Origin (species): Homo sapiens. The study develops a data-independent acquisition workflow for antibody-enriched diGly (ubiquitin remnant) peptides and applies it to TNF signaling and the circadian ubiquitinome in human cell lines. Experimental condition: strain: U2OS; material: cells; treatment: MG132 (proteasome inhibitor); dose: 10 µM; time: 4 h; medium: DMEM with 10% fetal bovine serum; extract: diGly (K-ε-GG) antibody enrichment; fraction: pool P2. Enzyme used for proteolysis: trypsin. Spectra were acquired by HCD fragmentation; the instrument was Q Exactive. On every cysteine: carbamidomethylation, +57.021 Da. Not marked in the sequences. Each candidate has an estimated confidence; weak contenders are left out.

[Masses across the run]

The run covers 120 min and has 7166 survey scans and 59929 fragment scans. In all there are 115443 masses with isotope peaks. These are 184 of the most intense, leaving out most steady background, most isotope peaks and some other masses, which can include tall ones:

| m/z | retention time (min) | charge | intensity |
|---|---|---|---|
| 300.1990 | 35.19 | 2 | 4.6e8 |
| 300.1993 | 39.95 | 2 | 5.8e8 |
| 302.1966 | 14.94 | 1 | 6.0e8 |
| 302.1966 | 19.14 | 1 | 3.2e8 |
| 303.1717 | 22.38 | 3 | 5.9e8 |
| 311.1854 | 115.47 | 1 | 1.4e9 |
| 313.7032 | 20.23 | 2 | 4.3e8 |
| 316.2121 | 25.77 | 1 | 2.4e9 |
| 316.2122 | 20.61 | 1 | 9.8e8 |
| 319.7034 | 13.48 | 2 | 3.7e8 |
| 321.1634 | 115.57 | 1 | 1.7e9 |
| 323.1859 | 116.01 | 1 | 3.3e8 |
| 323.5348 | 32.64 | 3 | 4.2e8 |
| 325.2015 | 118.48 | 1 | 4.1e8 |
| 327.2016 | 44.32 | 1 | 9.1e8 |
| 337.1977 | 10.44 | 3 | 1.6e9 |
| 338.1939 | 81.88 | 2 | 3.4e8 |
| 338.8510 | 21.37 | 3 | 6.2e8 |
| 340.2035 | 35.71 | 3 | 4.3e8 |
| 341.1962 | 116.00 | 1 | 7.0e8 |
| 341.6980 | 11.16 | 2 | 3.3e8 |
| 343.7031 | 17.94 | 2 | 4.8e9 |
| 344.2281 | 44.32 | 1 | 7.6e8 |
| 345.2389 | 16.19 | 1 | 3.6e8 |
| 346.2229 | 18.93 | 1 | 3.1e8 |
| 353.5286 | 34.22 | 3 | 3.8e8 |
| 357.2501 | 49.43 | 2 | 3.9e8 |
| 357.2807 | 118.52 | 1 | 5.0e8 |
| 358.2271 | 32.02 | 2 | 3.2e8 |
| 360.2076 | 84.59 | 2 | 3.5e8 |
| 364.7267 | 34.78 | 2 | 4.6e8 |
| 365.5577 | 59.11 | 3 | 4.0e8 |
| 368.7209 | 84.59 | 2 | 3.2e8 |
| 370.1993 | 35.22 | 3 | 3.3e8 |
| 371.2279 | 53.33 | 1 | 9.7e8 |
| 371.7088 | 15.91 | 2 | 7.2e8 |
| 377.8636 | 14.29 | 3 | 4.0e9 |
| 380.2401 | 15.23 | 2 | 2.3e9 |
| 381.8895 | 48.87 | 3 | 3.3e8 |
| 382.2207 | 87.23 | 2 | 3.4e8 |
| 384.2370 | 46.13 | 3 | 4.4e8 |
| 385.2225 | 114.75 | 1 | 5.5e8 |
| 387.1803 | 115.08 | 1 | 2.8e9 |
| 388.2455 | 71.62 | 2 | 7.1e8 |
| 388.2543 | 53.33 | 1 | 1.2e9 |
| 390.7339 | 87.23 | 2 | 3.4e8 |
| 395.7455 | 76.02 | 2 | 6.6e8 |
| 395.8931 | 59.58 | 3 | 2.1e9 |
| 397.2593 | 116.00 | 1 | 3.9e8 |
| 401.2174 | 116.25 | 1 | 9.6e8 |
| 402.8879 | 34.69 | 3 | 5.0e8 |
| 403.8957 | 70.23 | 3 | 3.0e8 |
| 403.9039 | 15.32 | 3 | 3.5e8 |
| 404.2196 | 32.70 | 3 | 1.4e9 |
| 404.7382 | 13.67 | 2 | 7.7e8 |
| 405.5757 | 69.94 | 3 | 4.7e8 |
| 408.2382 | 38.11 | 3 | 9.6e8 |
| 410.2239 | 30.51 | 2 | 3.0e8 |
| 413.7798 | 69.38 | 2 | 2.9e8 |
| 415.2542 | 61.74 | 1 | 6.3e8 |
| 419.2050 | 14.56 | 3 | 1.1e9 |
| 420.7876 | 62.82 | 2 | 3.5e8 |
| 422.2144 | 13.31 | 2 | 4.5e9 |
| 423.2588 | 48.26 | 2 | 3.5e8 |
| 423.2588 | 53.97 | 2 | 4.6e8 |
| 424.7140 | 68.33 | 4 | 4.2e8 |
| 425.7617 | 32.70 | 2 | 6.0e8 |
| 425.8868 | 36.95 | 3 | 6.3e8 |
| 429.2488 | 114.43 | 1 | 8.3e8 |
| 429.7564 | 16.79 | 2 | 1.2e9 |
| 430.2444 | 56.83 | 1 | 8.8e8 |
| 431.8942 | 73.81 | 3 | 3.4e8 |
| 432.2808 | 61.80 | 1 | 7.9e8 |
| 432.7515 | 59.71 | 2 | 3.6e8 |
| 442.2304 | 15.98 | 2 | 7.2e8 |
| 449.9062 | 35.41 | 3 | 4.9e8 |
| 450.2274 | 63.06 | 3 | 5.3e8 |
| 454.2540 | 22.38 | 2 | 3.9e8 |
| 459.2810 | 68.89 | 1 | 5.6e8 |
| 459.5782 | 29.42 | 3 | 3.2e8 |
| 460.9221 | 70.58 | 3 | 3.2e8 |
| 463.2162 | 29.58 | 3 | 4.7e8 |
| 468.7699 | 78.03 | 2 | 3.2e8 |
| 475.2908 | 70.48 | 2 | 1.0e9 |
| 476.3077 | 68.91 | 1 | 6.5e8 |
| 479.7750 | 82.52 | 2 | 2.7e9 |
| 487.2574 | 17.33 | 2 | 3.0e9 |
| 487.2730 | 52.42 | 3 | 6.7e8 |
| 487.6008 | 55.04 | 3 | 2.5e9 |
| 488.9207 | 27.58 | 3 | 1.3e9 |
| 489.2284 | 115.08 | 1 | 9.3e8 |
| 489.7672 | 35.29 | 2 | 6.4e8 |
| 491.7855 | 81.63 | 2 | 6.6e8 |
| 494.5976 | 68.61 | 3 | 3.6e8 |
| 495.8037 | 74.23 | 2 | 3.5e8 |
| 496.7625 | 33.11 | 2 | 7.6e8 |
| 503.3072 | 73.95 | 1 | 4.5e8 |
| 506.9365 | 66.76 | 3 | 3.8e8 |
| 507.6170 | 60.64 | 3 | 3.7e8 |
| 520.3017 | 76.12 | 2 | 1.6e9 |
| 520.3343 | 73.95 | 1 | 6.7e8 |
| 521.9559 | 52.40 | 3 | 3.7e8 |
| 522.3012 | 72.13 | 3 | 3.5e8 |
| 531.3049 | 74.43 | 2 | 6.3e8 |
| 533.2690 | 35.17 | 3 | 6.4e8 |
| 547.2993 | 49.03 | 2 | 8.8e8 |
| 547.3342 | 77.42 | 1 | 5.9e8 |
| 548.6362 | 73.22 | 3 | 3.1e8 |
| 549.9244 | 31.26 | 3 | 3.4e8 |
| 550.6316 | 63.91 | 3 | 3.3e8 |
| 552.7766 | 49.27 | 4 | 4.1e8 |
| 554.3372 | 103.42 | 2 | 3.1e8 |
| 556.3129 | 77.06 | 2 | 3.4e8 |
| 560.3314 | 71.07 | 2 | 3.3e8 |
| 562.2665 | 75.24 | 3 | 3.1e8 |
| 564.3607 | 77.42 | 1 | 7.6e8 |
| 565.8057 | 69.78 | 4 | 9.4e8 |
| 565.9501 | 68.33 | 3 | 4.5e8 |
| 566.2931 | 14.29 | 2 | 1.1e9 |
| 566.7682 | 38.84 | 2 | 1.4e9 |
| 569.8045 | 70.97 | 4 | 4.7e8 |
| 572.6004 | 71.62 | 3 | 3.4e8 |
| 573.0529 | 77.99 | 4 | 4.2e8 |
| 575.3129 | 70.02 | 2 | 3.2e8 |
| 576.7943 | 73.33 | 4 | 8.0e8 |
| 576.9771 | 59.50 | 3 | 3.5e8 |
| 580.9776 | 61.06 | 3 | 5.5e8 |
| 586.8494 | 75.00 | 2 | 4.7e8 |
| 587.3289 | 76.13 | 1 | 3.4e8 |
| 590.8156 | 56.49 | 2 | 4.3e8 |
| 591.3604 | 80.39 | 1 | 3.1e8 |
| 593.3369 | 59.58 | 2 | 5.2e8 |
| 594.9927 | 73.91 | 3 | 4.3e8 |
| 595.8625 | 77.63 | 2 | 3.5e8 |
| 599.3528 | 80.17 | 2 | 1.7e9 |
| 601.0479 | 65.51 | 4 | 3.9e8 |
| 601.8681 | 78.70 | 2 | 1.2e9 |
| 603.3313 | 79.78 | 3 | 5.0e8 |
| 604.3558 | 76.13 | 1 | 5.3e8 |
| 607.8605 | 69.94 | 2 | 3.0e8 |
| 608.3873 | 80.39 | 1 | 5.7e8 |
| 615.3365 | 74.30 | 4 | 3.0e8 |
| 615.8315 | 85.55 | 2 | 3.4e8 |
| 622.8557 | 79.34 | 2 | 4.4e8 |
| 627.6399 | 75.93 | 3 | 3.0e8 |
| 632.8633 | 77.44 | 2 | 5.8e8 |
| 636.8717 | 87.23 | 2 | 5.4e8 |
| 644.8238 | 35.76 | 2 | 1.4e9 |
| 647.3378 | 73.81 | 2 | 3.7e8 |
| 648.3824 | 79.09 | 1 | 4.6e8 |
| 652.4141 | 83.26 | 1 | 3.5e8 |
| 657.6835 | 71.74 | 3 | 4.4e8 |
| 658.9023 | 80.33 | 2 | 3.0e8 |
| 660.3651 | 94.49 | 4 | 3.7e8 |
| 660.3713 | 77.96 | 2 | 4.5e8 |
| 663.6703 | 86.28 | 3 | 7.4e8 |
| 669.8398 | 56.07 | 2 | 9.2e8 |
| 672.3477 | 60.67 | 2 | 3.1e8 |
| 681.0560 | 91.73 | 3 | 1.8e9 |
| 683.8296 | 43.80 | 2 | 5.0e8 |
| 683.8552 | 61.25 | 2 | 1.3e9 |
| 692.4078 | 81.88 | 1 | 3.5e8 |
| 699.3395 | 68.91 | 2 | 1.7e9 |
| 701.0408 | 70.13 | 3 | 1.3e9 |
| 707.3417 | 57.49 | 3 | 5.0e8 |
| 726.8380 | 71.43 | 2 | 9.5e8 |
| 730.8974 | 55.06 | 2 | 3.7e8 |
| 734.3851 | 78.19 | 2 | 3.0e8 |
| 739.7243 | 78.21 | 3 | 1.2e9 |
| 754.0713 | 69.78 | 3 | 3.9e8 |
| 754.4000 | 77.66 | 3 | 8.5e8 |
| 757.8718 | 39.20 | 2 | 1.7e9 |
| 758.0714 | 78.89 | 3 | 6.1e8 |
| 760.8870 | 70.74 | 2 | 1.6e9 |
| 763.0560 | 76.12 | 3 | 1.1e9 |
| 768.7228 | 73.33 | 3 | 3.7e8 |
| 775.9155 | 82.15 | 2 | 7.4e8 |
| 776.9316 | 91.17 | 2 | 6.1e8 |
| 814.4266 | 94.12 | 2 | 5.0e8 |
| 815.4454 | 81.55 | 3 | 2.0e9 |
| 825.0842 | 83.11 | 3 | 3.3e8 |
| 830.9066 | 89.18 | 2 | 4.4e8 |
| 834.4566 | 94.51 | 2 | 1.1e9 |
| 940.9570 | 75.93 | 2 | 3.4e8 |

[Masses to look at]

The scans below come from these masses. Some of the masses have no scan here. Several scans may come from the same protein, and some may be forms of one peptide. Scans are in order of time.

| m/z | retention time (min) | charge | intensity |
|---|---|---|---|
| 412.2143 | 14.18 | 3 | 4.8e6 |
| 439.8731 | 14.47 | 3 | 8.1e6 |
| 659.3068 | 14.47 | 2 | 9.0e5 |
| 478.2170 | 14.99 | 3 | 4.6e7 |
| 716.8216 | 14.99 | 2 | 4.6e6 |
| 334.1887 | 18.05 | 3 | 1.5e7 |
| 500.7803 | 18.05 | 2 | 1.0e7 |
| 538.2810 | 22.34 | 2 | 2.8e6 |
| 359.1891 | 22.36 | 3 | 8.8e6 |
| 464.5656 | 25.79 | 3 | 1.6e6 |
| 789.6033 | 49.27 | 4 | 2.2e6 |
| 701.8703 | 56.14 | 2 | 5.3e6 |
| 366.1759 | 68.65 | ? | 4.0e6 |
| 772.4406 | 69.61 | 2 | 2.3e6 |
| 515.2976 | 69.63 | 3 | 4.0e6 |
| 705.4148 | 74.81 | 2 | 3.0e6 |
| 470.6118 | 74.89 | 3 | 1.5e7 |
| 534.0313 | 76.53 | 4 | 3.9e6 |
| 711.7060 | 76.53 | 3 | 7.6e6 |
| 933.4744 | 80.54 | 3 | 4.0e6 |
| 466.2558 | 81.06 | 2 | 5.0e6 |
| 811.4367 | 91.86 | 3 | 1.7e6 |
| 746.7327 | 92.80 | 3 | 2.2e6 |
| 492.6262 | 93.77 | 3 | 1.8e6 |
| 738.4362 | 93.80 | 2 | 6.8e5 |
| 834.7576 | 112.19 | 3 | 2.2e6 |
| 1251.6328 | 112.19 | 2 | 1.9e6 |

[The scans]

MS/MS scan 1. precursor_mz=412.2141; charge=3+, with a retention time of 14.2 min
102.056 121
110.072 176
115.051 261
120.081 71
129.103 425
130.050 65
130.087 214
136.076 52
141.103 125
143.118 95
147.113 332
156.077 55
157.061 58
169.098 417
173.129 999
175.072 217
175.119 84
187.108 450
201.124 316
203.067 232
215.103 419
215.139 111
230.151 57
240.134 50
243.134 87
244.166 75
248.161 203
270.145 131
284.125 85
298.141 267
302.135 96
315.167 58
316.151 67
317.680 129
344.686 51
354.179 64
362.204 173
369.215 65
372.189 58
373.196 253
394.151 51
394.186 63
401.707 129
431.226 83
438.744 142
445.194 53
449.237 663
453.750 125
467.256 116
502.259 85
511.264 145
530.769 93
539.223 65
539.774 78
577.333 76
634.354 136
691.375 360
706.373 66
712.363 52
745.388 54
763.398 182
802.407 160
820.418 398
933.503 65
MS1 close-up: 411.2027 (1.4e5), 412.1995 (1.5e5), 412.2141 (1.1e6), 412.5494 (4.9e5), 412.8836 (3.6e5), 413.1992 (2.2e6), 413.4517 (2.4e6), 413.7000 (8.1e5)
Fragment matches: y1 at 147.11; y2 at 248.16; y3 at 362.20; y4 at 449.24; y5 at 691.38; y6 at 820.42; y7 at 933.50; y7^2 at 467.26; b2 at 215.10; b3 at 302.14; y1-H2O at 129.10; y1-NH3 at 130.09; y2-H2O at 230.15; y4-H2O at 431.23; y6-H2O at 802.41; y6-H2O^2 at 401.71; y8-NH3^2 at 502.26; b3-H2O at 284.13; a2 at 187.11; internal DSL-H2O at 298.14; internal DSL at 316.15; internal DSLE at 445.19; imm. E at 102.06
Proposed sequence: VDSLEK[GG]SNTK
Posterior probability: 99%
Source protein: RUN and FYVE domain-containing protein 2 (RUFY2, Q8WXA3)

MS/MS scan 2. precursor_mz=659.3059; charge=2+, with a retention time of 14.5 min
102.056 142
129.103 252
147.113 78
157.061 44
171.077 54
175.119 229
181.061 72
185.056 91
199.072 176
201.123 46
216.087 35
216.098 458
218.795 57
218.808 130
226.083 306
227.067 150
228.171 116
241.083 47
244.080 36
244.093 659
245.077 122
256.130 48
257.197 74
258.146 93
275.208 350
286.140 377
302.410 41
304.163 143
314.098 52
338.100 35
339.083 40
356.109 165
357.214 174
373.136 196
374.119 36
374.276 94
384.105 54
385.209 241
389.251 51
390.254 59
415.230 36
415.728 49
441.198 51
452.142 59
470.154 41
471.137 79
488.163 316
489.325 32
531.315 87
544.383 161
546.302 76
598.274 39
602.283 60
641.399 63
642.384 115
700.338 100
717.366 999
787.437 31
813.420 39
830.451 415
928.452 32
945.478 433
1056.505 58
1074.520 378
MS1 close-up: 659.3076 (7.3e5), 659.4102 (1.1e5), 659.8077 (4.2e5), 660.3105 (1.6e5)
Fragment matches: y1 at 175.12; y2 at 304.16; y3 at 546.30; y5 at 717.37; y6 at 830.45; y6^2 at 415.73; y7 at 945.48; y8 at 1074.52; y9^2 at 602.28; b2 at 244.09; b3 at 373.14; b4 at 488.16; y5-NH3 at 700.34; y6-NH3 at 813.42; y7-NH3 at 928.45; y8-H2O at 1056.51; b2-H2O at 226.08; b2-NH3 at 227.07; b3-NH3 at 356.11; b4-H2O at 470.15; b4-NH3 at 471.14; a2 at 216.10; internal ED at 245.08; internal DIG at 286.14; internal EED at 374.12; imm. E at 102.06
Proposed sequence: NEEDIGNK[GG]ER
Posterior probability: 99%
Source protein: RUN and FYVE domain-containing protein 2 (RUFY2, Q8WXA3)

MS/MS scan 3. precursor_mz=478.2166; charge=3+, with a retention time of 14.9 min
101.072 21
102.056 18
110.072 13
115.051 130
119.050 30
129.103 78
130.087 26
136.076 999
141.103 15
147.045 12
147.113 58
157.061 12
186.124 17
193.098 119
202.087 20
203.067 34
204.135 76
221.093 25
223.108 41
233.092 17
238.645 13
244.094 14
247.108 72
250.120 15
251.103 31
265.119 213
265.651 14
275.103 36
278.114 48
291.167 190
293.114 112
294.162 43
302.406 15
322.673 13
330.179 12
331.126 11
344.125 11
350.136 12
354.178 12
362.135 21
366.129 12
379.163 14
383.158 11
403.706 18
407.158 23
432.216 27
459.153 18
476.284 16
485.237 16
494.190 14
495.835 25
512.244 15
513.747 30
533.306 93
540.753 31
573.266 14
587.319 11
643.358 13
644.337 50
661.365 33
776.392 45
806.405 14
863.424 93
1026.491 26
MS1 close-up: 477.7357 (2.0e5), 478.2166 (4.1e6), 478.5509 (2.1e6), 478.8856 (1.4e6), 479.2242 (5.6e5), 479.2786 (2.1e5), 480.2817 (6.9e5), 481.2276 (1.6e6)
Fragment matches: y1 at 147.11; y2 at 204.14; y3 at 291.17; y4 at 533.31; y5 at 661.37; y6 at 776.39; y7 at 863.42; y7^2 at 432.22; y8 at 1026.49; y8^2 at 513.75; b2 at 115.05; b3 at 278.11; b4 at 407.16; y1-H2O at 129.10; y1-NH3 at 130.09; y2-H2O at 186.12; y5-H2O at 643.36; y5-NH3 at 644.34; y5-NH3^2 at 322.67; a3 at 250.12; a4 at 379.16; internal GY-CO at 193.10; internal SD at 203.07; internal GY at 221.09; internal YS-CO at 223.11; internal YS-H2O at 233.09; internal DQ at 244.09; internal YS at 251.10; internal YE-CO at 265.12; internal YE-H2O at 275.10; internal YE at 293.11; internal K[GG]S at 330.18; internal SDQ at 331.13; internal GYE at 350.14; internal YSD at 366.13; internal YSDQ at 494.19; internal SDQK[GG] at 573.27; imm. Q at 101.07; imm. E at 102.06; imm. Y at 136.08
Proposed sequence: GGYEYSDQK[GG]SGK
Posterior probability: 99%
Source protein: Matrix remodeling-associated protein 8 (MXRA8, Q9BRK3)

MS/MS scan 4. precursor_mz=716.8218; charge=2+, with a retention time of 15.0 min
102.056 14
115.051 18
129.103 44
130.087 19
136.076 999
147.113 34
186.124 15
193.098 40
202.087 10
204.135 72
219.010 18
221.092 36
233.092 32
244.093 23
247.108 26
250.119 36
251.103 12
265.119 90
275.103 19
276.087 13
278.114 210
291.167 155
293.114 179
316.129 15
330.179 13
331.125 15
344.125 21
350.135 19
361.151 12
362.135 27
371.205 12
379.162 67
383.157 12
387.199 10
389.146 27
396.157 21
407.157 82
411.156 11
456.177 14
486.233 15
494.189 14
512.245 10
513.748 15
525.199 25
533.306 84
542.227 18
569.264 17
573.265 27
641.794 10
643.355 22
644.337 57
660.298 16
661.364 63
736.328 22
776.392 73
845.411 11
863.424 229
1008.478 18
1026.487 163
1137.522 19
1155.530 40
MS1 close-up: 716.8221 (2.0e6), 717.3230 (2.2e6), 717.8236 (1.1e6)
The same neutral mass as scan 3, at another charge and at about the same time. Shared peaks include scan 3's y2, y3, y4, y5, y6, y7, y8 and y8^2.
Fragment matches: y1 at 147.11; y2 at 204.14; y3 at 291.17; y4 at 533.31; y5 at 661.36; y6 at 776.39; y7 at 863.42; y8 at 1026.49; y8^2 at 513.75; y9 at 1155.53; b2 at 115.05; b3 at 278.11; b4 at 407.16; y1-H2O at 129.10; y1-NH3 at 130.09; y2-H2O at 186.12; y5-H2O at 643.36; y5-NH3 at 644.34; y7-H2O at 845.41; y8-H2O at 1008.48; y9-H2O at 1137.52; y9-H2O^2 at 569.26; b4-H2O at 389.15; a3 at 250.12; a4 at 379.16; internal GY-CO at 193.10; internal GY at 221.09; internal YS-H2O at 233.09; internal DQ at 244.09; internal YS at 251.10; internal YE-CO at 265.12; internal YE-H2O at 275.10; internal YE at 293.11; internal K[GG]S at 330.18; internal SDQ at 331.13; internal GYE at 350.14; internal QK[GG] at 371.21; internal K[GG]SG at 387.20; internal YEY at 456.18; internal DQK[GG] at 486.23; internal YSDQ at 494.19; internal SDQK[GG] at 573.27; imm. E at 102.06; imm. Y at 136.08
Proposed sequence: GGYEYSDQK[GG]SGK
Posterior probability: 99%
Source protein: Matrix remodeling-associated protein 8 (MXRA8, Q9BRK3)

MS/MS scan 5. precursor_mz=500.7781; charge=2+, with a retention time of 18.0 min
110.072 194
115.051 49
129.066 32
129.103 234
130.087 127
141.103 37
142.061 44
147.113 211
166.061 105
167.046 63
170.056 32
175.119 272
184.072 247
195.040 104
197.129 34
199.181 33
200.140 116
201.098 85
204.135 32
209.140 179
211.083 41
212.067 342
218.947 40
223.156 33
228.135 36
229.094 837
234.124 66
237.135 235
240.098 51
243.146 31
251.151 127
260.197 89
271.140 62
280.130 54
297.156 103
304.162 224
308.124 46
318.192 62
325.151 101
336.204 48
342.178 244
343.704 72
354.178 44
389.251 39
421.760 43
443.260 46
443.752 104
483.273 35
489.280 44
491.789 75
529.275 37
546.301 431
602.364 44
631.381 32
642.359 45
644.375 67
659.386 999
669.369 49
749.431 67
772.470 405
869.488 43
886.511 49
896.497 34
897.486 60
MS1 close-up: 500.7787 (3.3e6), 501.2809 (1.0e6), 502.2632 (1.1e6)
Fragment matches: y1 at 175.12; y2 at 304.16; y3 at 546.30; y4 at 659.39; y5 at 772.47; y6 at 886.51; b2 at 229.09; b3 at 342.18; y3-NH3 at 529.28; y4-NH3 at 642.36; y6-NH3 at 869.49; b2-H2O at 211.08; b2-NH3 at 212.07; b3-NH3 at 325.15; a2 at 201.10; internal NI-CO at 200.14; internal NI at 228.14
Proposed sequence: NNILK[GG]ER
Posterior probability: 90%
Source protein: Matrix remodeling-associated protein 8 (MXRA8, Q9BRK3)

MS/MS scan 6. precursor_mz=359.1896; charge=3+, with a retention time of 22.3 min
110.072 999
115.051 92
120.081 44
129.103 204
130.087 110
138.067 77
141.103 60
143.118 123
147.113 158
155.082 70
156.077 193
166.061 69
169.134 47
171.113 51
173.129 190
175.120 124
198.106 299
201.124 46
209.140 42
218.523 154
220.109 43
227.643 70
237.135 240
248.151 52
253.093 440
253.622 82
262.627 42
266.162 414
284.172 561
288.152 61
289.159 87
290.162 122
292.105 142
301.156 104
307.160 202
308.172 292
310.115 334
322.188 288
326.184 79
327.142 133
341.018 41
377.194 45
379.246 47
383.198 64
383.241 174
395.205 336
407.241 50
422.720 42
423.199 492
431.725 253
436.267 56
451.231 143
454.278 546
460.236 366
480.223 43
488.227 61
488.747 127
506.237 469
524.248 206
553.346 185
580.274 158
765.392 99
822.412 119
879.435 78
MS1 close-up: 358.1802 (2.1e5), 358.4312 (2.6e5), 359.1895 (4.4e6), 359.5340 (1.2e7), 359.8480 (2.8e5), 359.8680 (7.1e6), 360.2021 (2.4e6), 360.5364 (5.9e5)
Fragment matches: y1 at 175.12; y2 at 322.19; y3 at 451.23; y4 at 580.27; y5 at 822.41; y6 at 879.44; y7^2 at 488.75; a2 at 169.13; imm. F at 120.08
Proposed sequence: VPGK[GG]EEFR
Posterior probability: 90%
Source protein: Syndetin (VPS50, Q96JG6)
Probable co-eluting peptide: HDGITVAVHK [z=3] - y1 at 147.11; b2 at 253.09; y2 at 284.17; b3 at 310.12; y3 at 383.24; b4 at 423.20; y4 at 454.28; b5 at 524.25; y5 at 553.35

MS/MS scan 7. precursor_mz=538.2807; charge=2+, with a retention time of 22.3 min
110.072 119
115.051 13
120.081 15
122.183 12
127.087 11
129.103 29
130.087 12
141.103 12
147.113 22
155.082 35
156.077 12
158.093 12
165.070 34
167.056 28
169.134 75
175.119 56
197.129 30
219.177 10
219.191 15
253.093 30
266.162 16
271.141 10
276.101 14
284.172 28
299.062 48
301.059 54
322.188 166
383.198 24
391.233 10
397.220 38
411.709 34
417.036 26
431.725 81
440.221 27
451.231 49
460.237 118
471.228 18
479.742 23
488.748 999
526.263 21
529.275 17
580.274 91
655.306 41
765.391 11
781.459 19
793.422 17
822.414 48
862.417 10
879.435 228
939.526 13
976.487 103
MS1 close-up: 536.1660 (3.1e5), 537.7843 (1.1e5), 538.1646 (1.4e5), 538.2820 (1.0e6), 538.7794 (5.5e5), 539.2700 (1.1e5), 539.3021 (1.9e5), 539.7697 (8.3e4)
The same neutral mass as scan 6, in a different charge state and at about the same time. Shared peaks include scan 6's y1, y2, y3, y4, y5, y6 and y7^2.
Fragment matches: y1 at 175.12; y2 at 322.19; y3 at 451.23; y4 at 580.27; y5 at 822.41; y5^2 at 411.71; y6 at 879.44; y6^2 at 440.22; y7 at 976.49; y7^2 at 488.75; b2 at 197.13; y1-NH3 at 158.09; y7-H2O^2 at 479.74; a2 at 169.13; p-H2O^2 at 529.28; internal PG-CO at 127.09; internal PG at 155.08; internal PGK[GG] at 397.22; internal PGK[GG]E at 526.26; internal PGK[GG]EE at 655.31; imm. F at 120.08
Proposed sequence: VPGK[GG]EEFR
Posterior probability: 99%
Source protein: Syndetin (VPS50, Q96JG6)

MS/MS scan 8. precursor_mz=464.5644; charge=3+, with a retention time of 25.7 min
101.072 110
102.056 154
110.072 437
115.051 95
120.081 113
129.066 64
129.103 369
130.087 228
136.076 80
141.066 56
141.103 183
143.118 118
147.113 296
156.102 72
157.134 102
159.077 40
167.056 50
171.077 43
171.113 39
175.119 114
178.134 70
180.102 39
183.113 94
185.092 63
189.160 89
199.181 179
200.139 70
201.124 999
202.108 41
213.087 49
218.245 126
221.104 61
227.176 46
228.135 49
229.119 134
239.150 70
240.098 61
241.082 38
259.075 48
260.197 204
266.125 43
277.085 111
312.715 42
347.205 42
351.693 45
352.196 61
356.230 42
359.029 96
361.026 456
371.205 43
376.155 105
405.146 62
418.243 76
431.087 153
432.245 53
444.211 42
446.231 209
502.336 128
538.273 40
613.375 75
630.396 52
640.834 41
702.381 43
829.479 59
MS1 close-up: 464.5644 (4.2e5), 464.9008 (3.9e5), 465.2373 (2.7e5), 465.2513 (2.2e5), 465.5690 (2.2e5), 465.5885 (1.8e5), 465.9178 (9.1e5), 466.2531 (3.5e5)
Fragment matches: y1 at 147.11; y2 at 260.20; y3 at 502.34; y4 at 630.40; b2 at 229.12; b3 at 376.16; y1-H2O at 129.10; y1-NH3 at 130.09; a2 at 201.12; internal M[Oxidation]EQ at 405.15; imm. Q at 101.07; imm. E at 102.06
Proposed sequence: DIM[Oxidation]EQEQK[GG]LK
Posterior probability: 70%
Not ruled out: none of these (30%)
Source protein: Calmodulin-regulated spectrin-associated protein 2 (CAMSAP2, Q08AD1), if the peptide is right

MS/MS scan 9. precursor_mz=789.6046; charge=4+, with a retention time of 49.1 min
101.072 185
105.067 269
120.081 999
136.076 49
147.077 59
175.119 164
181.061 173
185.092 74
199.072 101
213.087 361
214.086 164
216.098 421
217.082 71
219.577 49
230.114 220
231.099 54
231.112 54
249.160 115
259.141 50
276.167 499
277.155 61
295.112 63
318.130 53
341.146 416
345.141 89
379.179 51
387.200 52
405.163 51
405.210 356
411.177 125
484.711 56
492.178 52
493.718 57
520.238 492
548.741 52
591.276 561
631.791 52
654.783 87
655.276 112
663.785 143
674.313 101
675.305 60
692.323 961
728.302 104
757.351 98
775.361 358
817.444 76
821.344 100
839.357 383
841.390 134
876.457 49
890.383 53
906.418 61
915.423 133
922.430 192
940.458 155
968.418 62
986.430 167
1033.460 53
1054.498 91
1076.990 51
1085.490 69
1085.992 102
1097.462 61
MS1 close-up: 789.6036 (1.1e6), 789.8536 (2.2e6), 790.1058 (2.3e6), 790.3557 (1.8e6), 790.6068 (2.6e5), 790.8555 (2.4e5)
Fragment matches: y1 at 175.12; y2 at 276.17; y3 at 405.21; y4 at 520.24; y5 at 591.28; y6 at 692.32; y7 at 839.36; y8 at 986.43; y8^2 at 493.72; y11^2 at 663.79; b2 at 216.10; b3 at 345.14; b4 at 492.18; b6 at 728.30; b7 at 841.39; b8 at 940.46; b9 at 1054.50; b15^2 at 915.42; b18^2 at 1085.49; y2-NH3 at 259.14; y3-H2O at 387.20; y6-H2O at 674.31; y7-CH4SO at 775.36; y7-H2O at 821.34; y7-H2O^2 at 411.18; y8-CH4SO at 922.43; y8-H2O at 968.42; y8-H2O^2 at 484.71; y9-NH3 at 1097.46; y9-H2O^2 at 548.74; y11-CH4SO^2 at 631.79; y11-H2O^2 at 654.78; y11-NH3^2 at 655.28; b2-NH3 at 199.07; b8-CH4SO at 876.46; b15-H2O^2 at 906.42; internal PD-CO at 185.09; internal PD at 213.09; internal ES at 217.08; internal ET at 231.10; internal FM[Oxidation] at 295.11; internal SET at 318.13; internal PDQ at 341.15; internal SSET at 405.16; imm. Q at 101.07; imm. F at 120.08; b18^2 iso1 at 1085.99
Proposed sequence: SQEM[Oxidation]VHLVNK[GG]ESSETPDQFM[Oxidation]TADETR
Posterior probability: 99%
Source protein: CD44 antigen (CD44, P16070)

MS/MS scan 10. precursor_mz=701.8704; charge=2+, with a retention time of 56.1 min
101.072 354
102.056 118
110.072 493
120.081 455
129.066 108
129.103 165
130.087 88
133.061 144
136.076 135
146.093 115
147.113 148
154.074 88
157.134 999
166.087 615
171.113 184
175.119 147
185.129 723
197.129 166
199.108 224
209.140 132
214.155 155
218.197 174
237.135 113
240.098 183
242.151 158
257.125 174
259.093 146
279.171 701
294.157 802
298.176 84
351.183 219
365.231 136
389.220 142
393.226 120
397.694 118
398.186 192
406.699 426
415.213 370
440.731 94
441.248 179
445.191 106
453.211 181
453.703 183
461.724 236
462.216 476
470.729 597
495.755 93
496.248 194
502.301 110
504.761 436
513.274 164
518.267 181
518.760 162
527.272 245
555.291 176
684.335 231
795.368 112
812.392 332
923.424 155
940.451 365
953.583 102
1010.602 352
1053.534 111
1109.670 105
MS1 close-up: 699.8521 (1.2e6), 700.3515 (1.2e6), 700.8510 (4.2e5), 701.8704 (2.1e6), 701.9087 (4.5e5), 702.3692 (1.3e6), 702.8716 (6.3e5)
Fragment matches: none made
Proposed sequence: no reliable match
Seems to contain ions of: VGHVGPLQIGQAVK [z=2] - y1 at 147.11; b3 at 294.16; b4 at 393.23; y5 at 502.30; y9 at 953.58; y10 at 1010.60; y11 at 1109.67

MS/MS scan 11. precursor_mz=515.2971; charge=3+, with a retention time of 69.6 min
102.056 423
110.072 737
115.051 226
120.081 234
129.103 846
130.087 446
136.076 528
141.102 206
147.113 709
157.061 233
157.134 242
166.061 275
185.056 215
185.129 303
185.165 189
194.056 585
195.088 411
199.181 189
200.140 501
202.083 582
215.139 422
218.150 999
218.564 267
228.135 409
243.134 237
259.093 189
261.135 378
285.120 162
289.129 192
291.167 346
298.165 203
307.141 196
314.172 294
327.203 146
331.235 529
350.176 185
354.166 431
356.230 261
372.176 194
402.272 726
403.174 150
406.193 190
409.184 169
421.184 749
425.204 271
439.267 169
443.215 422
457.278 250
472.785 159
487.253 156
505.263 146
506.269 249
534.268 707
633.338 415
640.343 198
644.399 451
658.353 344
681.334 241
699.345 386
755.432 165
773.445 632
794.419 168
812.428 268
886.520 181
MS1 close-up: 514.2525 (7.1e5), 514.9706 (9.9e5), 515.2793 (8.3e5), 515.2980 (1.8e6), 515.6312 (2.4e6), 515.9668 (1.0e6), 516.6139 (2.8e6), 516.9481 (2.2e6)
Fragment matches: y1 at 147.11; y2 at 218.15; y3 at 331.24; y4 at 402.27; y6 at 644.40; y7 at 773.45; y8 at 886.52; b2 at 202.08; b5 at 658.35; y1-H2O at 129.10; y1-NH3 at 130.09; y2-H2O at 200.14; y7-H2O at 755.43; b2-NH3 at 185.06; b3-H2O at 285.12; b5-H2O at 640.34; internal ELA at 314.17; internal IEE-H2O at 354.17; internal IEE at 372.18; internal TK[GG]L-H2O at 439.27; internal EELA at 443.22; internal TK[GG]L at 457.28; imm. E at 102.06
Proposed sequence: SNTK[GG]LIEELAIAK
Posterior probability: 99%
Source protein: RUN and FYVE domain-containing protein 2 (RUFY2, Q8WXA3)

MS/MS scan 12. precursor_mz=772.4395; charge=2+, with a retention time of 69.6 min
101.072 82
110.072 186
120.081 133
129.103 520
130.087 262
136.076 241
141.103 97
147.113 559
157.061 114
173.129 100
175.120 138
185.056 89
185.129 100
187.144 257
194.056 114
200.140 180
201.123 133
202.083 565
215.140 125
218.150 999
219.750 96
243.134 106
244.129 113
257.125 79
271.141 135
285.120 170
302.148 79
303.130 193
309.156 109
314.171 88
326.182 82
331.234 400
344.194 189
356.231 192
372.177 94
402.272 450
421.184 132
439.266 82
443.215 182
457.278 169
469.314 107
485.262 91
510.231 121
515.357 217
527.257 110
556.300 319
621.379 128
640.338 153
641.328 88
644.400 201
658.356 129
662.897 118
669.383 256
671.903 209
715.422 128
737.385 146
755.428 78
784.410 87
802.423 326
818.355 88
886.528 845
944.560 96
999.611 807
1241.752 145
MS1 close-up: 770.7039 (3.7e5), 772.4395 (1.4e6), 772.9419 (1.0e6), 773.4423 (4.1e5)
Same neutral mass as scan 11, at another charge and at about the same time. The peaks in common include that scan's b2, b5, y1, y2, y3, y4, y6 and y8.
Fragment matches: y1 at 147.11; y2 at 218.15; y3 at 331.23; y4 at 402.27; y5 at 515.36; y6 at 644.40; y8 at 886.53; y9 at 999.61; y10 at 1241.75; y10^2 at 621.38; y11^2 at 671.90; b2 at 202.08; b3 at 303.13; b5 at 658.36; y1-H2O at 129.10; y1-NH3 at 130.09; y2-H2O at 200.14; y2-NH3 at 201.12; y7-H2O at 755.43; y11-H2O^2 at 662.90; b2-NH3 at 185.06; b3-H2O at 285.12; b4-H2O at 527.26; b5-H2O at 640.34; b5-NH3 at 641.33; internal LA at 185.13; internal IE-CO at 215.14; internal IE at 243.13; internal ELA at 314.17; internal TK[GG]-H2O at 326.18; internal TK[GG] at 344.19; internal K[GG]L at 356.23; internal IEE at 372.18; internal TK[GG]L-H2O at 439.27; internal EELA at 443.22; internal TK[GG]L at 457.28; internal K[GG]LI at 469.31; internal LIEE at 485.26
Proposed sequence: SNTK[GG]LIEELAIAK
Posterior probability: 99%
Source protein: RUN and FYVE domain-containing protein 2 (RUFY2, Q8WXA3)

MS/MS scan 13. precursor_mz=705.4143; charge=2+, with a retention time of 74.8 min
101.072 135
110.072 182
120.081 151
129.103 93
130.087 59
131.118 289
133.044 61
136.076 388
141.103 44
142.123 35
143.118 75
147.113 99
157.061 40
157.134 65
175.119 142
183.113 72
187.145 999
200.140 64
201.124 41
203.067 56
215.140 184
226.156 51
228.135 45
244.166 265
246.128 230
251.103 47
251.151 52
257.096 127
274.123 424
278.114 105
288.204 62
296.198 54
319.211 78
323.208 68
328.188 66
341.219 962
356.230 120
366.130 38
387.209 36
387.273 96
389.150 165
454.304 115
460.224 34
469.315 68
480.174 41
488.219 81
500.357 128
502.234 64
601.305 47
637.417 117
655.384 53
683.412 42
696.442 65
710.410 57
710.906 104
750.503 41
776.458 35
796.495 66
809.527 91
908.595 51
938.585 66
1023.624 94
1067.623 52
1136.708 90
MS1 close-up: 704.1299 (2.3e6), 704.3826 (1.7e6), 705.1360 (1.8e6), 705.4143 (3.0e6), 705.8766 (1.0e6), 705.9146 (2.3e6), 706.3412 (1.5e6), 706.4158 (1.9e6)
Fragment matches: y1 at 147.11; y2 at 244.17; y3 at 341.22; y4 at 454.30; y5 at 696.44; y6 at 809.53; y7 at 908.60; y8 at 1023.62; y9 at 1136.71; b2 at 274.12; b3 at 387.21; b4 at 502.23; b5 at 601.31; y1-H2O at 129.10; y1-NH3 at 130.09; y2-H2O at 226.16; y3-H2O at 323.21; a2 at 246.13; internal LDV at 328.19; internal CLD at 389.15; internal LK[GG]L at 469.32; internal CLDV at 488.22; imm. C(cam) at 133.04
Proposed sequence: ICLDVLK[GG]LPPK
Posterior probability: 99%
Source protein: Ubiquitin-conjugating enzyme E2 T (UBE2T, Q9NPD8)

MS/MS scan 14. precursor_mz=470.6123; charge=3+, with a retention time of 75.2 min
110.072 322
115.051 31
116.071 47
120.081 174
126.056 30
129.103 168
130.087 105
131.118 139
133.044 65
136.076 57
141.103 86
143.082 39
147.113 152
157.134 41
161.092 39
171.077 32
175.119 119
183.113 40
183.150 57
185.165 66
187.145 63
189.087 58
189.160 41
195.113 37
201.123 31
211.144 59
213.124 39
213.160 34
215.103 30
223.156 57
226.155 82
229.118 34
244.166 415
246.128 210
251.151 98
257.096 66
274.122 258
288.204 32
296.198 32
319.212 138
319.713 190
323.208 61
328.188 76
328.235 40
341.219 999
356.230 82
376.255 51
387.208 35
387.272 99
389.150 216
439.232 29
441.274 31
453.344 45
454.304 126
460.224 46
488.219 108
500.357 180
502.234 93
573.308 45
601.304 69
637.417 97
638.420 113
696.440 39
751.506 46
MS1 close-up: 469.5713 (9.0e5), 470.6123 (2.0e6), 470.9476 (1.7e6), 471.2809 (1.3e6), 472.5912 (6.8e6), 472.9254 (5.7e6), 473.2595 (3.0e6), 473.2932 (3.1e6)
The same neutral mass as scan 13, in a different charge state and at about the same time. The peaks in common include that scan's b3, b4, b5, y1, y2, y3, y4 and y5.
Fragment matches: y1 at 147.11; y2 at 244.17; y3 at 341.22; y4 at 454.30; y5 at 696.44; b2 at 274.12; b3 at 387.21; b4 at 502.23; b5 at 601.30; y1-H2O at 129.10; y1-NH3 at 130.09; y2-H2O at 226.16; y3-H2O at 323.21; a2 at 246.13; a5 at 573.31; internal LDV at 328.19; internal CLD at 389.15; internal LDVL at 441.27; internal CLDV at 488.22; imm. C(cam) at 133.04
Proposed sequence: ICLDVLK[GG]LPPK
Posterior probability: 99%
Source protein: Ubiquitin-conjugating enzyme E2 T (UBE2T, Q9NPD8)

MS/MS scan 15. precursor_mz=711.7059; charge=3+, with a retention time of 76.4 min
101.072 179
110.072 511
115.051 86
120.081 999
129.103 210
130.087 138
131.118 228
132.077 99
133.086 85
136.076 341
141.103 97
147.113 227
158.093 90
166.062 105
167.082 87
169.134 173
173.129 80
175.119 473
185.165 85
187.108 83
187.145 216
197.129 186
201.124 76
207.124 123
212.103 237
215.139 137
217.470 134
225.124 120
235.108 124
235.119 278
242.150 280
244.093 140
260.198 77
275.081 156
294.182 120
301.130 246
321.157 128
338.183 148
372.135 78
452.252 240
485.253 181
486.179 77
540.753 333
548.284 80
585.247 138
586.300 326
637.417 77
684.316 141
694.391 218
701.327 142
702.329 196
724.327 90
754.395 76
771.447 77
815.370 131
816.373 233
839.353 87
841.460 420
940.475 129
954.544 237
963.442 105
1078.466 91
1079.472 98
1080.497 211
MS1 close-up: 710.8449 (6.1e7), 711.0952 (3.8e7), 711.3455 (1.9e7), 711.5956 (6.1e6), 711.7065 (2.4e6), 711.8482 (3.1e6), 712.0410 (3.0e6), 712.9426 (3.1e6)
Fragment matches: y1 at 147.11; y2 at 294.18; y4 at 452.25; y5 at 694.39; y6 at 841.46; y7 at 954.54; b2 at 242.15; b6 at 724.33; b9 at 1080.50; b9^2 at 540.75; y1-H2O at 129.10; y1-NH3 at 130.09; b2-NH3 at 225.12; internal HSL at 338.18; internal FK[GG]SA at 548.28; imm. Q at 101.07; imm. H at 110.07; imm. F at 120.08
Proposed sequence: LQEEHSLQDVIFK[GG]SAFK
Posterior probability: 99%
Source protein: Endoplasmic reticulum-Golgi intermediate compartment protein 2 (ERGIC2, Q96RQ1)

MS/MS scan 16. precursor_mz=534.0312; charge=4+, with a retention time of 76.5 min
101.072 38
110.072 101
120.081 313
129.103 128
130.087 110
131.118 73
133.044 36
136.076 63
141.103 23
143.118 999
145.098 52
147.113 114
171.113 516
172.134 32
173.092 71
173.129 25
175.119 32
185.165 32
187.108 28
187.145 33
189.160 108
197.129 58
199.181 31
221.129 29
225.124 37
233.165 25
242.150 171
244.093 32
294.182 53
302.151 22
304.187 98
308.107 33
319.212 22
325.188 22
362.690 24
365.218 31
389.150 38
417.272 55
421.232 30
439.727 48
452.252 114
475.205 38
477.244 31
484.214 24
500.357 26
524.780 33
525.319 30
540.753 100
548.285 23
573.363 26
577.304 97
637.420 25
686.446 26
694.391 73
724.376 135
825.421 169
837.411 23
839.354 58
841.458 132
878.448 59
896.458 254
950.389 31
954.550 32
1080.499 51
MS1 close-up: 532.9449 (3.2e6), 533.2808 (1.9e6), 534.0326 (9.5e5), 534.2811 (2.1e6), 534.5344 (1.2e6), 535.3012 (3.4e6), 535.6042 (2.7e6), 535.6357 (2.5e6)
Same neutral mass as scan 15, at another charge and at about the same time. The peaks in common include scan 15's b9, b9^2, y1, y2, y4, y5, y6 and y7.
Fragment matches: y1 at 147.11; y2 at 294.18; y3 at 365.22; y4 at 452.25; y5 at 694.39; y6 at 841.46; y6^2 at 421.23; y7 at 954.55; b2 at 242.15; b7 at 837.41; b9 at 1080.50; b9^2 at 540.75; y1-H2O at 129.10; y1-NH3 at 130.09; b2-NH3 at 225.12; internal FK[GG]S at 477.24; internal FK[GG]SA at 548.29; imm. Q at 101.07; imm. H at 110.07; imm. F at 120.08
Proposed sequence: LQEEHSLQDVIFK[GG]SAFK
Posterior probability: 99%
Source protein: Endoplasmic reticulum-Golgi intermediate compartment protein 2 (ERGIC2, Q96RQ1)

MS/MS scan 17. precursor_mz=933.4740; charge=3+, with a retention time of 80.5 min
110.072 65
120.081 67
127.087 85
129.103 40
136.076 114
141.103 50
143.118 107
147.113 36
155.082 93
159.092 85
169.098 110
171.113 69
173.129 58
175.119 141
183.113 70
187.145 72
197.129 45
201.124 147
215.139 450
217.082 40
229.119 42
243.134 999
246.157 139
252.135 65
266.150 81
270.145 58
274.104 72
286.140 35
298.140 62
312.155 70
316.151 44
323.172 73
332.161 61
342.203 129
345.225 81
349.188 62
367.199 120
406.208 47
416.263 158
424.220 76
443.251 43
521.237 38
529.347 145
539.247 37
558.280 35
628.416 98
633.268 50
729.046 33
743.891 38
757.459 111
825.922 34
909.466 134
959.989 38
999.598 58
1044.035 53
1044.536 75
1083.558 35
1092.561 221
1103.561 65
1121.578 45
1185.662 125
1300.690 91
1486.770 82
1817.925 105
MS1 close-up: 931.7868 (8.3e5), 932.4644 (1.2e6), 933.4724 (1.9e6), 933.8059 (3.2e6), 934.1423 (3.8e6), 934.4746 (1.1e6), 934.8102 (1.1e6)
Fragment matches: y1 at 175.12; y2 at 246.16; y3 at 345.23; y4 at 416.26; y5 at 529.35; y6 at 628.42; y7 at 757.46; y8 at 999.60; y10 at 1185.66; y11 at 1300.69; y12 at 1486.77; y12^2 at 743.89; y15 at 1817.93; y15^2 at 909.47; y16^2 at 959.99; y18^2 at 1044.04; y19^2 at 1092.56; b2 at 243.13; b3 at 342.20; b4 at 443.25; b5 at 558.28; y19-H2O^2 at 1083.56; a2 at 215.14; internal GP-CO at 127.09; internal PA-CO at 141.10; internal AV-CO at 143.12; internal GP at 155.08; internal PA at 169.10; internal AV at 171.11; internal VT-CO at 173.13; internal VT-H2O at 183.11; internal VT at 201.12; internal TD at 217.08; internal EV at 229.12; internal GPP at 252.14; internal PPA at 266.15; internal PAT at 270.15; internal TDG at 274.10; internal VTD-H2O at 298.14; internal VTD at 316.15; internal GPPA at 323.17; internal PAY at 332.16; internal PPAT at 367.20; internal PAYWD at 633.27; imm. Y at 136.08; imm. W at 159.09; y18^2 iso1 at 1044.54
Proposed sequence: LEVTDGPPATPAYWDGEK[GG]EVLAVAR
Posterior probability: 99%
Source protein: Matrix remodeling-associated protein 8 (MXRA8, Q9BRK3)

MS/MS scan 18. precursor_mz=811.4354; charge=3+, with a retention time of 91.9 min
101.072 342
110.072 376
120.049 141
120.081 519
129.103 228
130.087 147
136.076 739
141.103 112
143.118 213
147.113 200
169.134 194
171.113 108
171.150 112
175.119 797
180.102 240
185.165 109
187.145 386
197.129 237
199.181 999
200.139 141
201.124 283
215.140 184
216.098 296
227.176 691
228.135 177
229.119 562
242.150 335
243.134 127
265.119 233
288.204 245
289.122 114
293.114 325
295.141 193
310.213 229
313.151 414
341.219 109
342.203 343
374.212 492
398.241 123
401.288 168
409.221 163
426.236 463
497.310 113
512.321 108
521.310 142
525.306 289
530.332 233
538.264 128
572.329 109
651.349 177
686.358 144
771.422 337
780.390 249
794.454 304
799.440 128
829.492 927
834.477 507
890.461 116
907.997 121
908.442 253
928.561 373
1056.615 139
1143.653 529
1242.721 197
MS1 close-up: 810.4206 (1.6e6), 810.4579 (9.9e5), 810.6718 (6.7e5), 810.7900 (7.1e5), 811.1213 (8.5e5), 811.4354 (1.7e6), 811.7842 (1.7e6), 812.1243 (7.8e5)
Fragment matches: y1 at 175.12; y3 at 409.22; y4 at 538.26; y5 at 651.35; y6 at 780.39; y7 at 908.44; y13^2 at 771.42; b2 at 293.11; b6 at 890.46; a2 at 265.12; imm. Q at 101.07; imm. Y at 136.08
Proposed sequence: YELEK[GG]LPPVLNLQELEAYR as its M+1 isotope
Posterior probability: 90%
Source protein: Syndetin (VPS50, Q96JG6)

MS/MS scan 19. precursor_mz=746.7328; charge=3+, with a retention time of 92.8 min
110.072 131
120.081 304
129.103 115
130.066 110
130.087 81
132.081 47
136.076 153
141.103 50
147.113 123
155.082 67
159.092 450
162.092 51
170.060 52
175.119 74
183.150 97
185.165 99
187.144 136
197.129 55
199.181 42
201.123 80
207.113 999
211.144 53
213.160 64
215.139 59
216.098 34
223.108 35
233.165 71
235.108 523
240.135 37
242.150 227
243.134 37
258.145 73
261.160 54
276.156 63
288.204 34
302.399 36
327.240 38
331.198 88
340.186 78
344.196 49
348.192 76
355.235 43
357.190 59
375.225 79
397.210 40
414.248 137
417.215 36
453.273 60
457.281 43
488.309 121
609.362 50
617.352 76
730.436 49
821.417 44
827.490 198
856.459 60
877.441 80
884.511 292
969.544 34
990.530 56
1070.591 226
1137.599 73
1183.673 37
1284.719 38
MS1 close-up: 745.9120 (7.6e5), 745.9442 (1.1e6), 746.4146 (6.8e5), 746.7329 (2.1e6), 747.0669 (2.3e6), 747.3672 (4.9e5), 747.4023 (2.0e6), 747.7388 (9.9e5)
Fragment matches: y1 at 147.11; y2 at 276.16; y3 at 375.23; y4 at 488.31; y5 at 617.35; y6 at 730.44; y7 at 827.49; y7^2 at 414.25; y8 at 884.51; y9 at 1070.59; y10 at 1183.67; y11 at 1284.72; b2 at 235.11; b3 at 348.19; y1-H2O at 129.10; y1-NH3 at 130.09; y2-H2O at 258.15; b4-H2O at 417.22; a2 at 207.11; internal GP at 155.08; internal PL-CO at 183.15; internal LV-CO at 185.17; internal TI-CO at 187.14; internal TI-H2O at 197.13; internal LS at 201.12; internal PL at 211.14; internal LV at 213.16; internal TI at 215.14; internal FL-CO at 233.17; internal LE at 243.13; internal FL at 261.16; internal PLE at 340.19; internal K[GG]T at 344.20; internal NK[GG] at 357.19; internal GPLE at 397.21; internal PLEL at 453.27; internal K[GG]TI at 457.28; imm. F at 120.08; imm. Y at 136.08; imm. W at 159.09
Proposed sequence: SFLSYNK[GG]TIWGPLELVEK
Posterior probability: 99%
Source protein: RUN and FYVE domain-containing protein 2 (RUFY2, Q8WXA3)

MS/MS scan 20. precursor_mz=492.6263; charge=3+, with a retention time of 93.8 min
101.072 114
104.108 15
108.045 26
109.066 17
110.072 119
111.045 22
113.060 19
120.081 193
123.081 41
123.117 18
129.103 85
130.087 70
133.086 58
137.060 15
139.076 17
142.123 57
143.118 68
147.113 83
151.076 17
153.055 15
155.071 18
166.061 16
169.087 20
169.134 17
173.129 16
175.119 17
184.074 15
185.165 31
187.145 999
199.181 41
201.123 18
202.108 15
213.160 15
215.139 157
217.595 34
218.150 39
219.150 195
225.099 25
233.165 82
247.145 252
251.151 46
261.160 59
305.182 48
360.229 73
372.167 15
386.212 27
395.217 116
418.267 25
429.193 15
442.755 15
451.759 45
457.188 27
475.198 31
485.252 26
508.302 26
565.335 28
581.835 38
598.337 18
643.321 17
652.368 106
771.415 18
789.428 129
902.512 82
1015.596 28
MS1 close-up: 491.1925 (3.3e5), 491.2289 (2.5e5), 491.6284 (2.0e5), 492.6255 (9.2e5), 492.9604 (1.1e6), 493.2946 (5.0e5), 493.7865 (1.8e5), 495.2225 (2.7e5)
Fragment matches: y1 at 147.11; y2 at 218.15; y3 at 305.18; y4 at 418.27; y5 at 565.34; y6 at 652.37; y7 at 789.43; y7^2 at 395.22; y8 at 902.51; y8^2 at 451.76; y9 at 1015.60; y9^2 at 508.30; y10^2 at 581.84; b2 at 215.14; y1-H2O at 129.10; y1-NH3 at 130.09; y2-NH3 at 201.12; y7-H2O at 771.42; y7-H2O^2 at 386.21; y8-H2O^2 at 442.76; a2 at 187.15; internal IV-CO at 185.17; internal IV at 213.16; internal VF-CO at 219.15; internal HS at 225.10; internal FI-CO at 233.17; internal VF at 247.15; internal IH at 251.15; internal FI at 261.16; internal IVF at 360.23; internal HSF at 372.17; internal IHSF at 485.25; imm. H at 110.07; imm. F at 120.08
Proposed sequence: TIVFIIHSFLSAK
Posterior probability: 99%
Source protein: Alpha-1-syntrophin (SNTA1, Q13424)

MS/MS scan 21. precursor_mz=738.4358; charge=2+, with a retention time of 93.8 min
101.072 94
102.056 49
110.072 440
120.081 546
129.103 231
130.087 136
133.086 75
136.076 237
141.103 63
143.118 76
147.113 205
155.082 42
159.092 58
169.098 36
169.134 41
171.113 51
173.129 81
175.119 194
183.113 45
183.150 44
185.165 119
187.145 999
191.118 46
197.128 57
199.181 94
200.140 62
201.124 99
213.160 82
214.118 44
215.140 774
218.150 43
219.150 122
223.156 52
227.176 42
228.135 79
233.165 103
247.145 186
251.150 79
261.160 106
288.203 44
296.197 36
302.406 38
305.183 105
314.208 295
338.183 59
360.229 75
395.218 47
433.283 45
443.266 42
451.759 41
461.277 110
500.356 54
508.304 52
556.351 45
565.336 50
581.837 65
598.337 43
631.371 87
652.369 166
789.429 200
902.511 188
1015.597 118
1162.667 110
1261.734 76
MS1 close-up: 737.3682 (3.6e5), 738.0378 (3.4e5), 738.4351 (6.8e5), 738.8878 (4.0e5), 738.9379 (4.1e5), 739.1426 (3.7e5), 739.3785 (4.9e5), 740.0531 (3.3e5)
The same neutral mass as scan 20, in a different charge state and at about the same time. Recurring here: that scan's y6, y7, y7^2, y8, y8^2, y9, y9^2 and y10^2.
Fragment matches: y1 at 147.11; y2 at 218.15; y3 at 305.18; y5 at 565.34; y6 at 652.37; y7 at 789.43; y7^2 at 395.22; y8 at 902.51; y8^2 at 451.76; y9 at 1015.60; y9^2 at 508.30; y10 at 1162.67; y10^2 at 581.84; y11 at 1261.73; y11^2 at 631.37; b2 at 215.14; b3 at 314.21; b4 at 461.28; y1-H2O at 129.10; y1-NH3 at 130.09; y2-H2O at 200.14; y2-NH3 at 201.12; b2-H2O at 197.13; b3-H2O at 296.20; b4-H2O at 443.27; b5-H2O at 556.35; a2 at 187.15; a4 at 433.28; internal IV-CO at 185.17; internal II-CO at 199.18; internal IV at 213.16; internal VF-CO at 219.15; internal IH-CO at 223.16; internal II at 227.18; internal FI-CO at 233.17; internal VF at 247.15; internal IH at 251.15; internal FI at 261.16; internal IHS at 338.18; internal IVF at 360.23; imm. H at 110.07; imm. F at 120.08
Proposed sequence: TIVFIIHSFLSAK
Posterior probability: 99%
Source protein: Alpha-1-syntrophin (SNTA1, Q13424)

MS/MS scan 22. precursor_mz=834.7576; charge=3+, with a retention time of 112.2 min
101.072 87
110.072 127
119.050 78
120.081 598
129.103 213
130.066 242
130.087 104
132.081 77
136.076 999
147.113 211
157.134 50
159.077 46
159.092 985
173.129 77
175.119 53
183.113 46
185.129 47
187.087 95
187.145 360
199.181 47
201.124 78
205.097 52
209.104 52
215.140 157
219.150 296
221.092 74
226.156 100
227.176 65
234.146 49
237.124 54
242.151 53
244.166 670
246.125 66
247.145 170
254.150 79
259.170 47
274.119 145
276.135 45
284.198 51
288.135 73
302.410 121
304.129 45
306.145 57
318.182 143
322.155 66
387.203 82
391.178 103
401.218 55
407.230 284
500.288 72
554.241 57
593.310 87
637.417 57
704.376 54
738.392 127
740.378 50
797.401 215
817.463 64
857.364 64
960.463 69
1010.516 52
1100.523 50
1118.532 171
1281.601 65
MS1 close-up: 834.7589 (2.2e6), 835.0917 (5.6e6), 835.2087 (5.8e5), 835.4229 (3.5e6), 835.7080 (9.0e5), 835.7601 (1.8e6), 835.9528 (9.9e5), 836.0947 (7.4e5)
Fragment matches: y1 at 147.11; y2 at 244.17; y3 at 407.23; y4 at 593.31; y5 at 740.38; y6 at 797.40; y7 at 960.46; y9 at 1118.53; y10 at 1281.60; b2 at 247.15; y1-H2O at 129.10; y1-NH3 at 130.09; y2-H2O at 226.16; y9-H2O at 1100.52; b4-H2O at 387.20; b5-H2O at 500.29; b7-H2O at 704.38; b8-H2O at 817.46; a2 at 219.15; internal GT at 159.08; internal LS-CO at 173.13; internal LS-H2O at 183.11; internal TL-CO at 187.15; internal LL-CO at 199.18; internal LS at 201.12; internal FG at 205.10; internal TL at 215.14; internal YG at 221.09; internal LL at 227.18; internal SW-CO at 246.13; internal SW at 274.12; internal GLL at 284.20; internal FGT-H2O at 288.14; internal FGT at 306.15; internal LFG at 318.18; internal GFW at 391.18; internal YGFW at 554.24; imm. F at 120.08; imm. Y at 136.08; imm. W at 159.09
Proposed sequence: VFGTLFGLLSWYGTYGFWYPK
Posterior probability: 99%
Source protein: Acyl-coenzyme A diphosphatase FITM2 (FITM2, Q8N6M3)

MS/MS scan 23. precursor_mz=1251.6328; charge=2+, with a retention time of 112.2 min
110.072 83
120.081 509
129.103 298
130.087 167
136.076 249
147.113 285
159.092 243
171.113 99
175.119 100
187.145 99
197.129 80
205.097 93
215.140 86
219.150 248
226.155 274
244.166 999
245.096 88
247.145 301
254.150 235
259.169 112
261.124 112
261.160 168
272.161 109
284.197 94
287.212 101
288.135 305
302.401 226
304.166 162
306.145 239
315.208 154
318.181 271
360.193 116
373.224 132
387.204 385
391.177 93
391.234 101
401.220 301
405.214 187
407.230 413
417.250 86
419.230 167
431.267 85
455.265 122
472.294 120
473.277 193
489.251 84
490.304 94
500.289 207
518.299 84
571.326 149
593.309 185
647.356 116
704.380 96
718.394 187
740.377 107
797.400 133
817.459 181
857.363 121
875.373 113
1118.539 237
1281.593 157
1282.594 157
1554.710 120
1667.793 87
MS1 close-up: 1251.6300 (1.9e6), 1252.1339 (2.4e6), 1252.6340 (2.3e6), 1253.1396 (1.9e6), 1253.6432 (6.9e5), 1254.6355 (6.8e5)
Same neutral mass as scan 22, in a different charge state and at about the same time. Shared peaks include scan 22's y1, y2, y3, y4, y5, y6, y9 and y10.
Fragment matches: y1 at 147.11; y2 at 244.17; y3 at 407.23; y4 at 593.31; y5 at 740.38; y6 at 797.40; y9 at 1118.54; y10 at 1281.59; y12 at 1554.71; y13 at 1667.79; b2 at 247.15; b3 at 304.17; b4 at 405.21; b5 at 518.30; y1-H2O at 129.10; y1-NH3 at 130.09; y2-H2O at 226.16; b4-H2O at 387.20; b5-H2O at 500.29; b6-H2O at 647.36; b7-H2O at 704.38; b8-H2O at 817.46; a2 at 219.15; a5 at 490.30; internal GL at 171.11; internal TL-CO at 187.15; internal TL-H2O at 197.13; internal FG at 205.10; internal TL at 215.14; internal GTL-H2O at 254.15; internal YP at 261.12; internal LF at 261.16; internal GTL at 272.16; internal GLL at 284.20; internal FGT-H2O at 288.14; internal FGT at 306.15; internal LFG at 318.18; internal GFW at 391.18; internal FGTL at 419.23; internal LFGL at 431.27; imm. F at 120.08; imm. Y at 136.08; imm. W at 159.09; y10 iso1 at 1282.59
Proposed sequence: VFGTLFGLLSWYGTYGFWYPK
Posterior probability: 99%
Source protein: Acyl-coenzyme A diphosphatase FITM2 (FITM2, Q8N6M3)

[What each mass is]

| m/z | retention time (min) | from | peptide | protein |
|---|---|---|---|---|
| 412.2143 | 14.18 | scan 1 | VDSLEK[GG]SNTK | RUFY2 |
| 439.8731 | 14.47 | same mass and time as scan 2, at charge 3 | NEEDIGNK[GG]ER | RUFY2 |
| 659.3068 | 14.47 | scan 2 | NEEDIGNK[GG]ER | RUFY2 |
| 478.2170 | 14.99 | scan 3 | GGYEYSDQK[GG]SGK | MXRA8 |
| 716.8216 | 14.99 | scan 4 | GGYEYSDQK[GG]SGK | MXRA8 |
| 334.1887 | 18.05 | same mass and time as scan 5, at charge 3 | NNILK[GG]ER | MXRA8 |
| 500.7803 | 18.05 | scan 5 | NNILK[GG]ER | MXRA8 |
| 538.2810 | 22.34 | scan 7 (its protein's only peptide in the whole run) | VPGK[GG]EEFR | VPS50 (rests on one peptide) |
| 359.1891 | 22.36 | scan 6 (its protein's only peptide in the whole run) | VPGK[GG]EEFR | VPS50 (rests on one peptide) |
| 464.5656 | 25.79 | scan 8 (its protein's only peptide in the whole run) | DIM[Oxidation]EQEQK[GG]LK (uncertain) | CAMSAP2, if the peptide is right (rests on one peptide) |
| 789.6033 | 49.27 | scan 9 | SQEM[Oxidation]VHLVNK[GG]ESSETPDQFM[Oxidation]TADETR | CD44 |
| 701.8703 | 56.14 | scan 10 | unknown | - |
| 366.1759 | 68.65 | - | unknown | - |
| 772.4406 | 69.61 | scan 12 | SNTK[GG]LIEELAIAK | RUFY2 |
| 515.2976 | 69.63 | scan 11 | SNTK[GG]LIEELAIAK | RUFY2 |
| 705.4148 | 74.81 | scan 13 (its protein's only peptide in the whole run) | ICLDVLK[GG]LPPK | UBE2T (rests on one peptide) |
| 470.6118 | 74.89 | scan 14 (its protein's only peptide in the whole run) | ICLDVLK[GG]LPPK | UBE2T (rests on one peptide) |
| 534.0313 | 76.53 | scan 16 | LQEEHSLQDVIFK[GG]SAFK | ERGIC2 |
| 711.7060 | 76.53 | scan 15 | LQEEHSLQDVIFK[GG]SAFK | ERGIC2 |
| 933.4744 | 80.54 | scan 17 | LEVTDGPPATPAYWDGEK[GG]EVLAVAR | MXRA8 |
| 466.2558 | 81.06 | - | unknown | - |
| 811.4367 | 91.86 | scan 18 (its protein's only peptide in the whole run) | YELEK[GG]LPPVLNLQELEAYR as its M+1 isotope | VPS50 (rests on one peptide) |
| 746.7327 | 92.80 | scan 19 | SFLSYNK[GG]TIWGPLELVEK | RUFY2 |
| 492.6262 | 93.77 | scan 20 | TIVFIIHSFLSAK | SNTA1 |
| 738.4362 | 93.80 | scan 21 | TIVFIIHSFLSAK | SNTA1 |
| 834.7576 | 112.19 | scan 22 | VFGTLFGLLSWYGTYGFWYPK | FITM2 |
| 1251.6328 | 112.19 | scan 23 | VFGTLFGLLSWYGTYGFWYPK | FITM2 |

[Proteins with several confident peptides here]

- Scans 1, 2, 11, 12 and 19: 4 peptides of RUN and FYVE domain-containing protein 2 (RUFY2, Q8WXA3). These scans cover residues 63-80, 186-195 and 227-245 of its 606 residues.
- Scans 3, 4, 5 and 17: 3 peptides of Matrix remodeling-associated protein 8 (MXRA8, Q9BRK3). These scans cover residues 154-178, 368-379 and 411-417 of its 442 residues.
- Scans 6, 7 and 18: 2 peptides of Syndetin (VPS50, Q96JG6). These scans cover residues 31-38 and 72-90 of its 964 residues.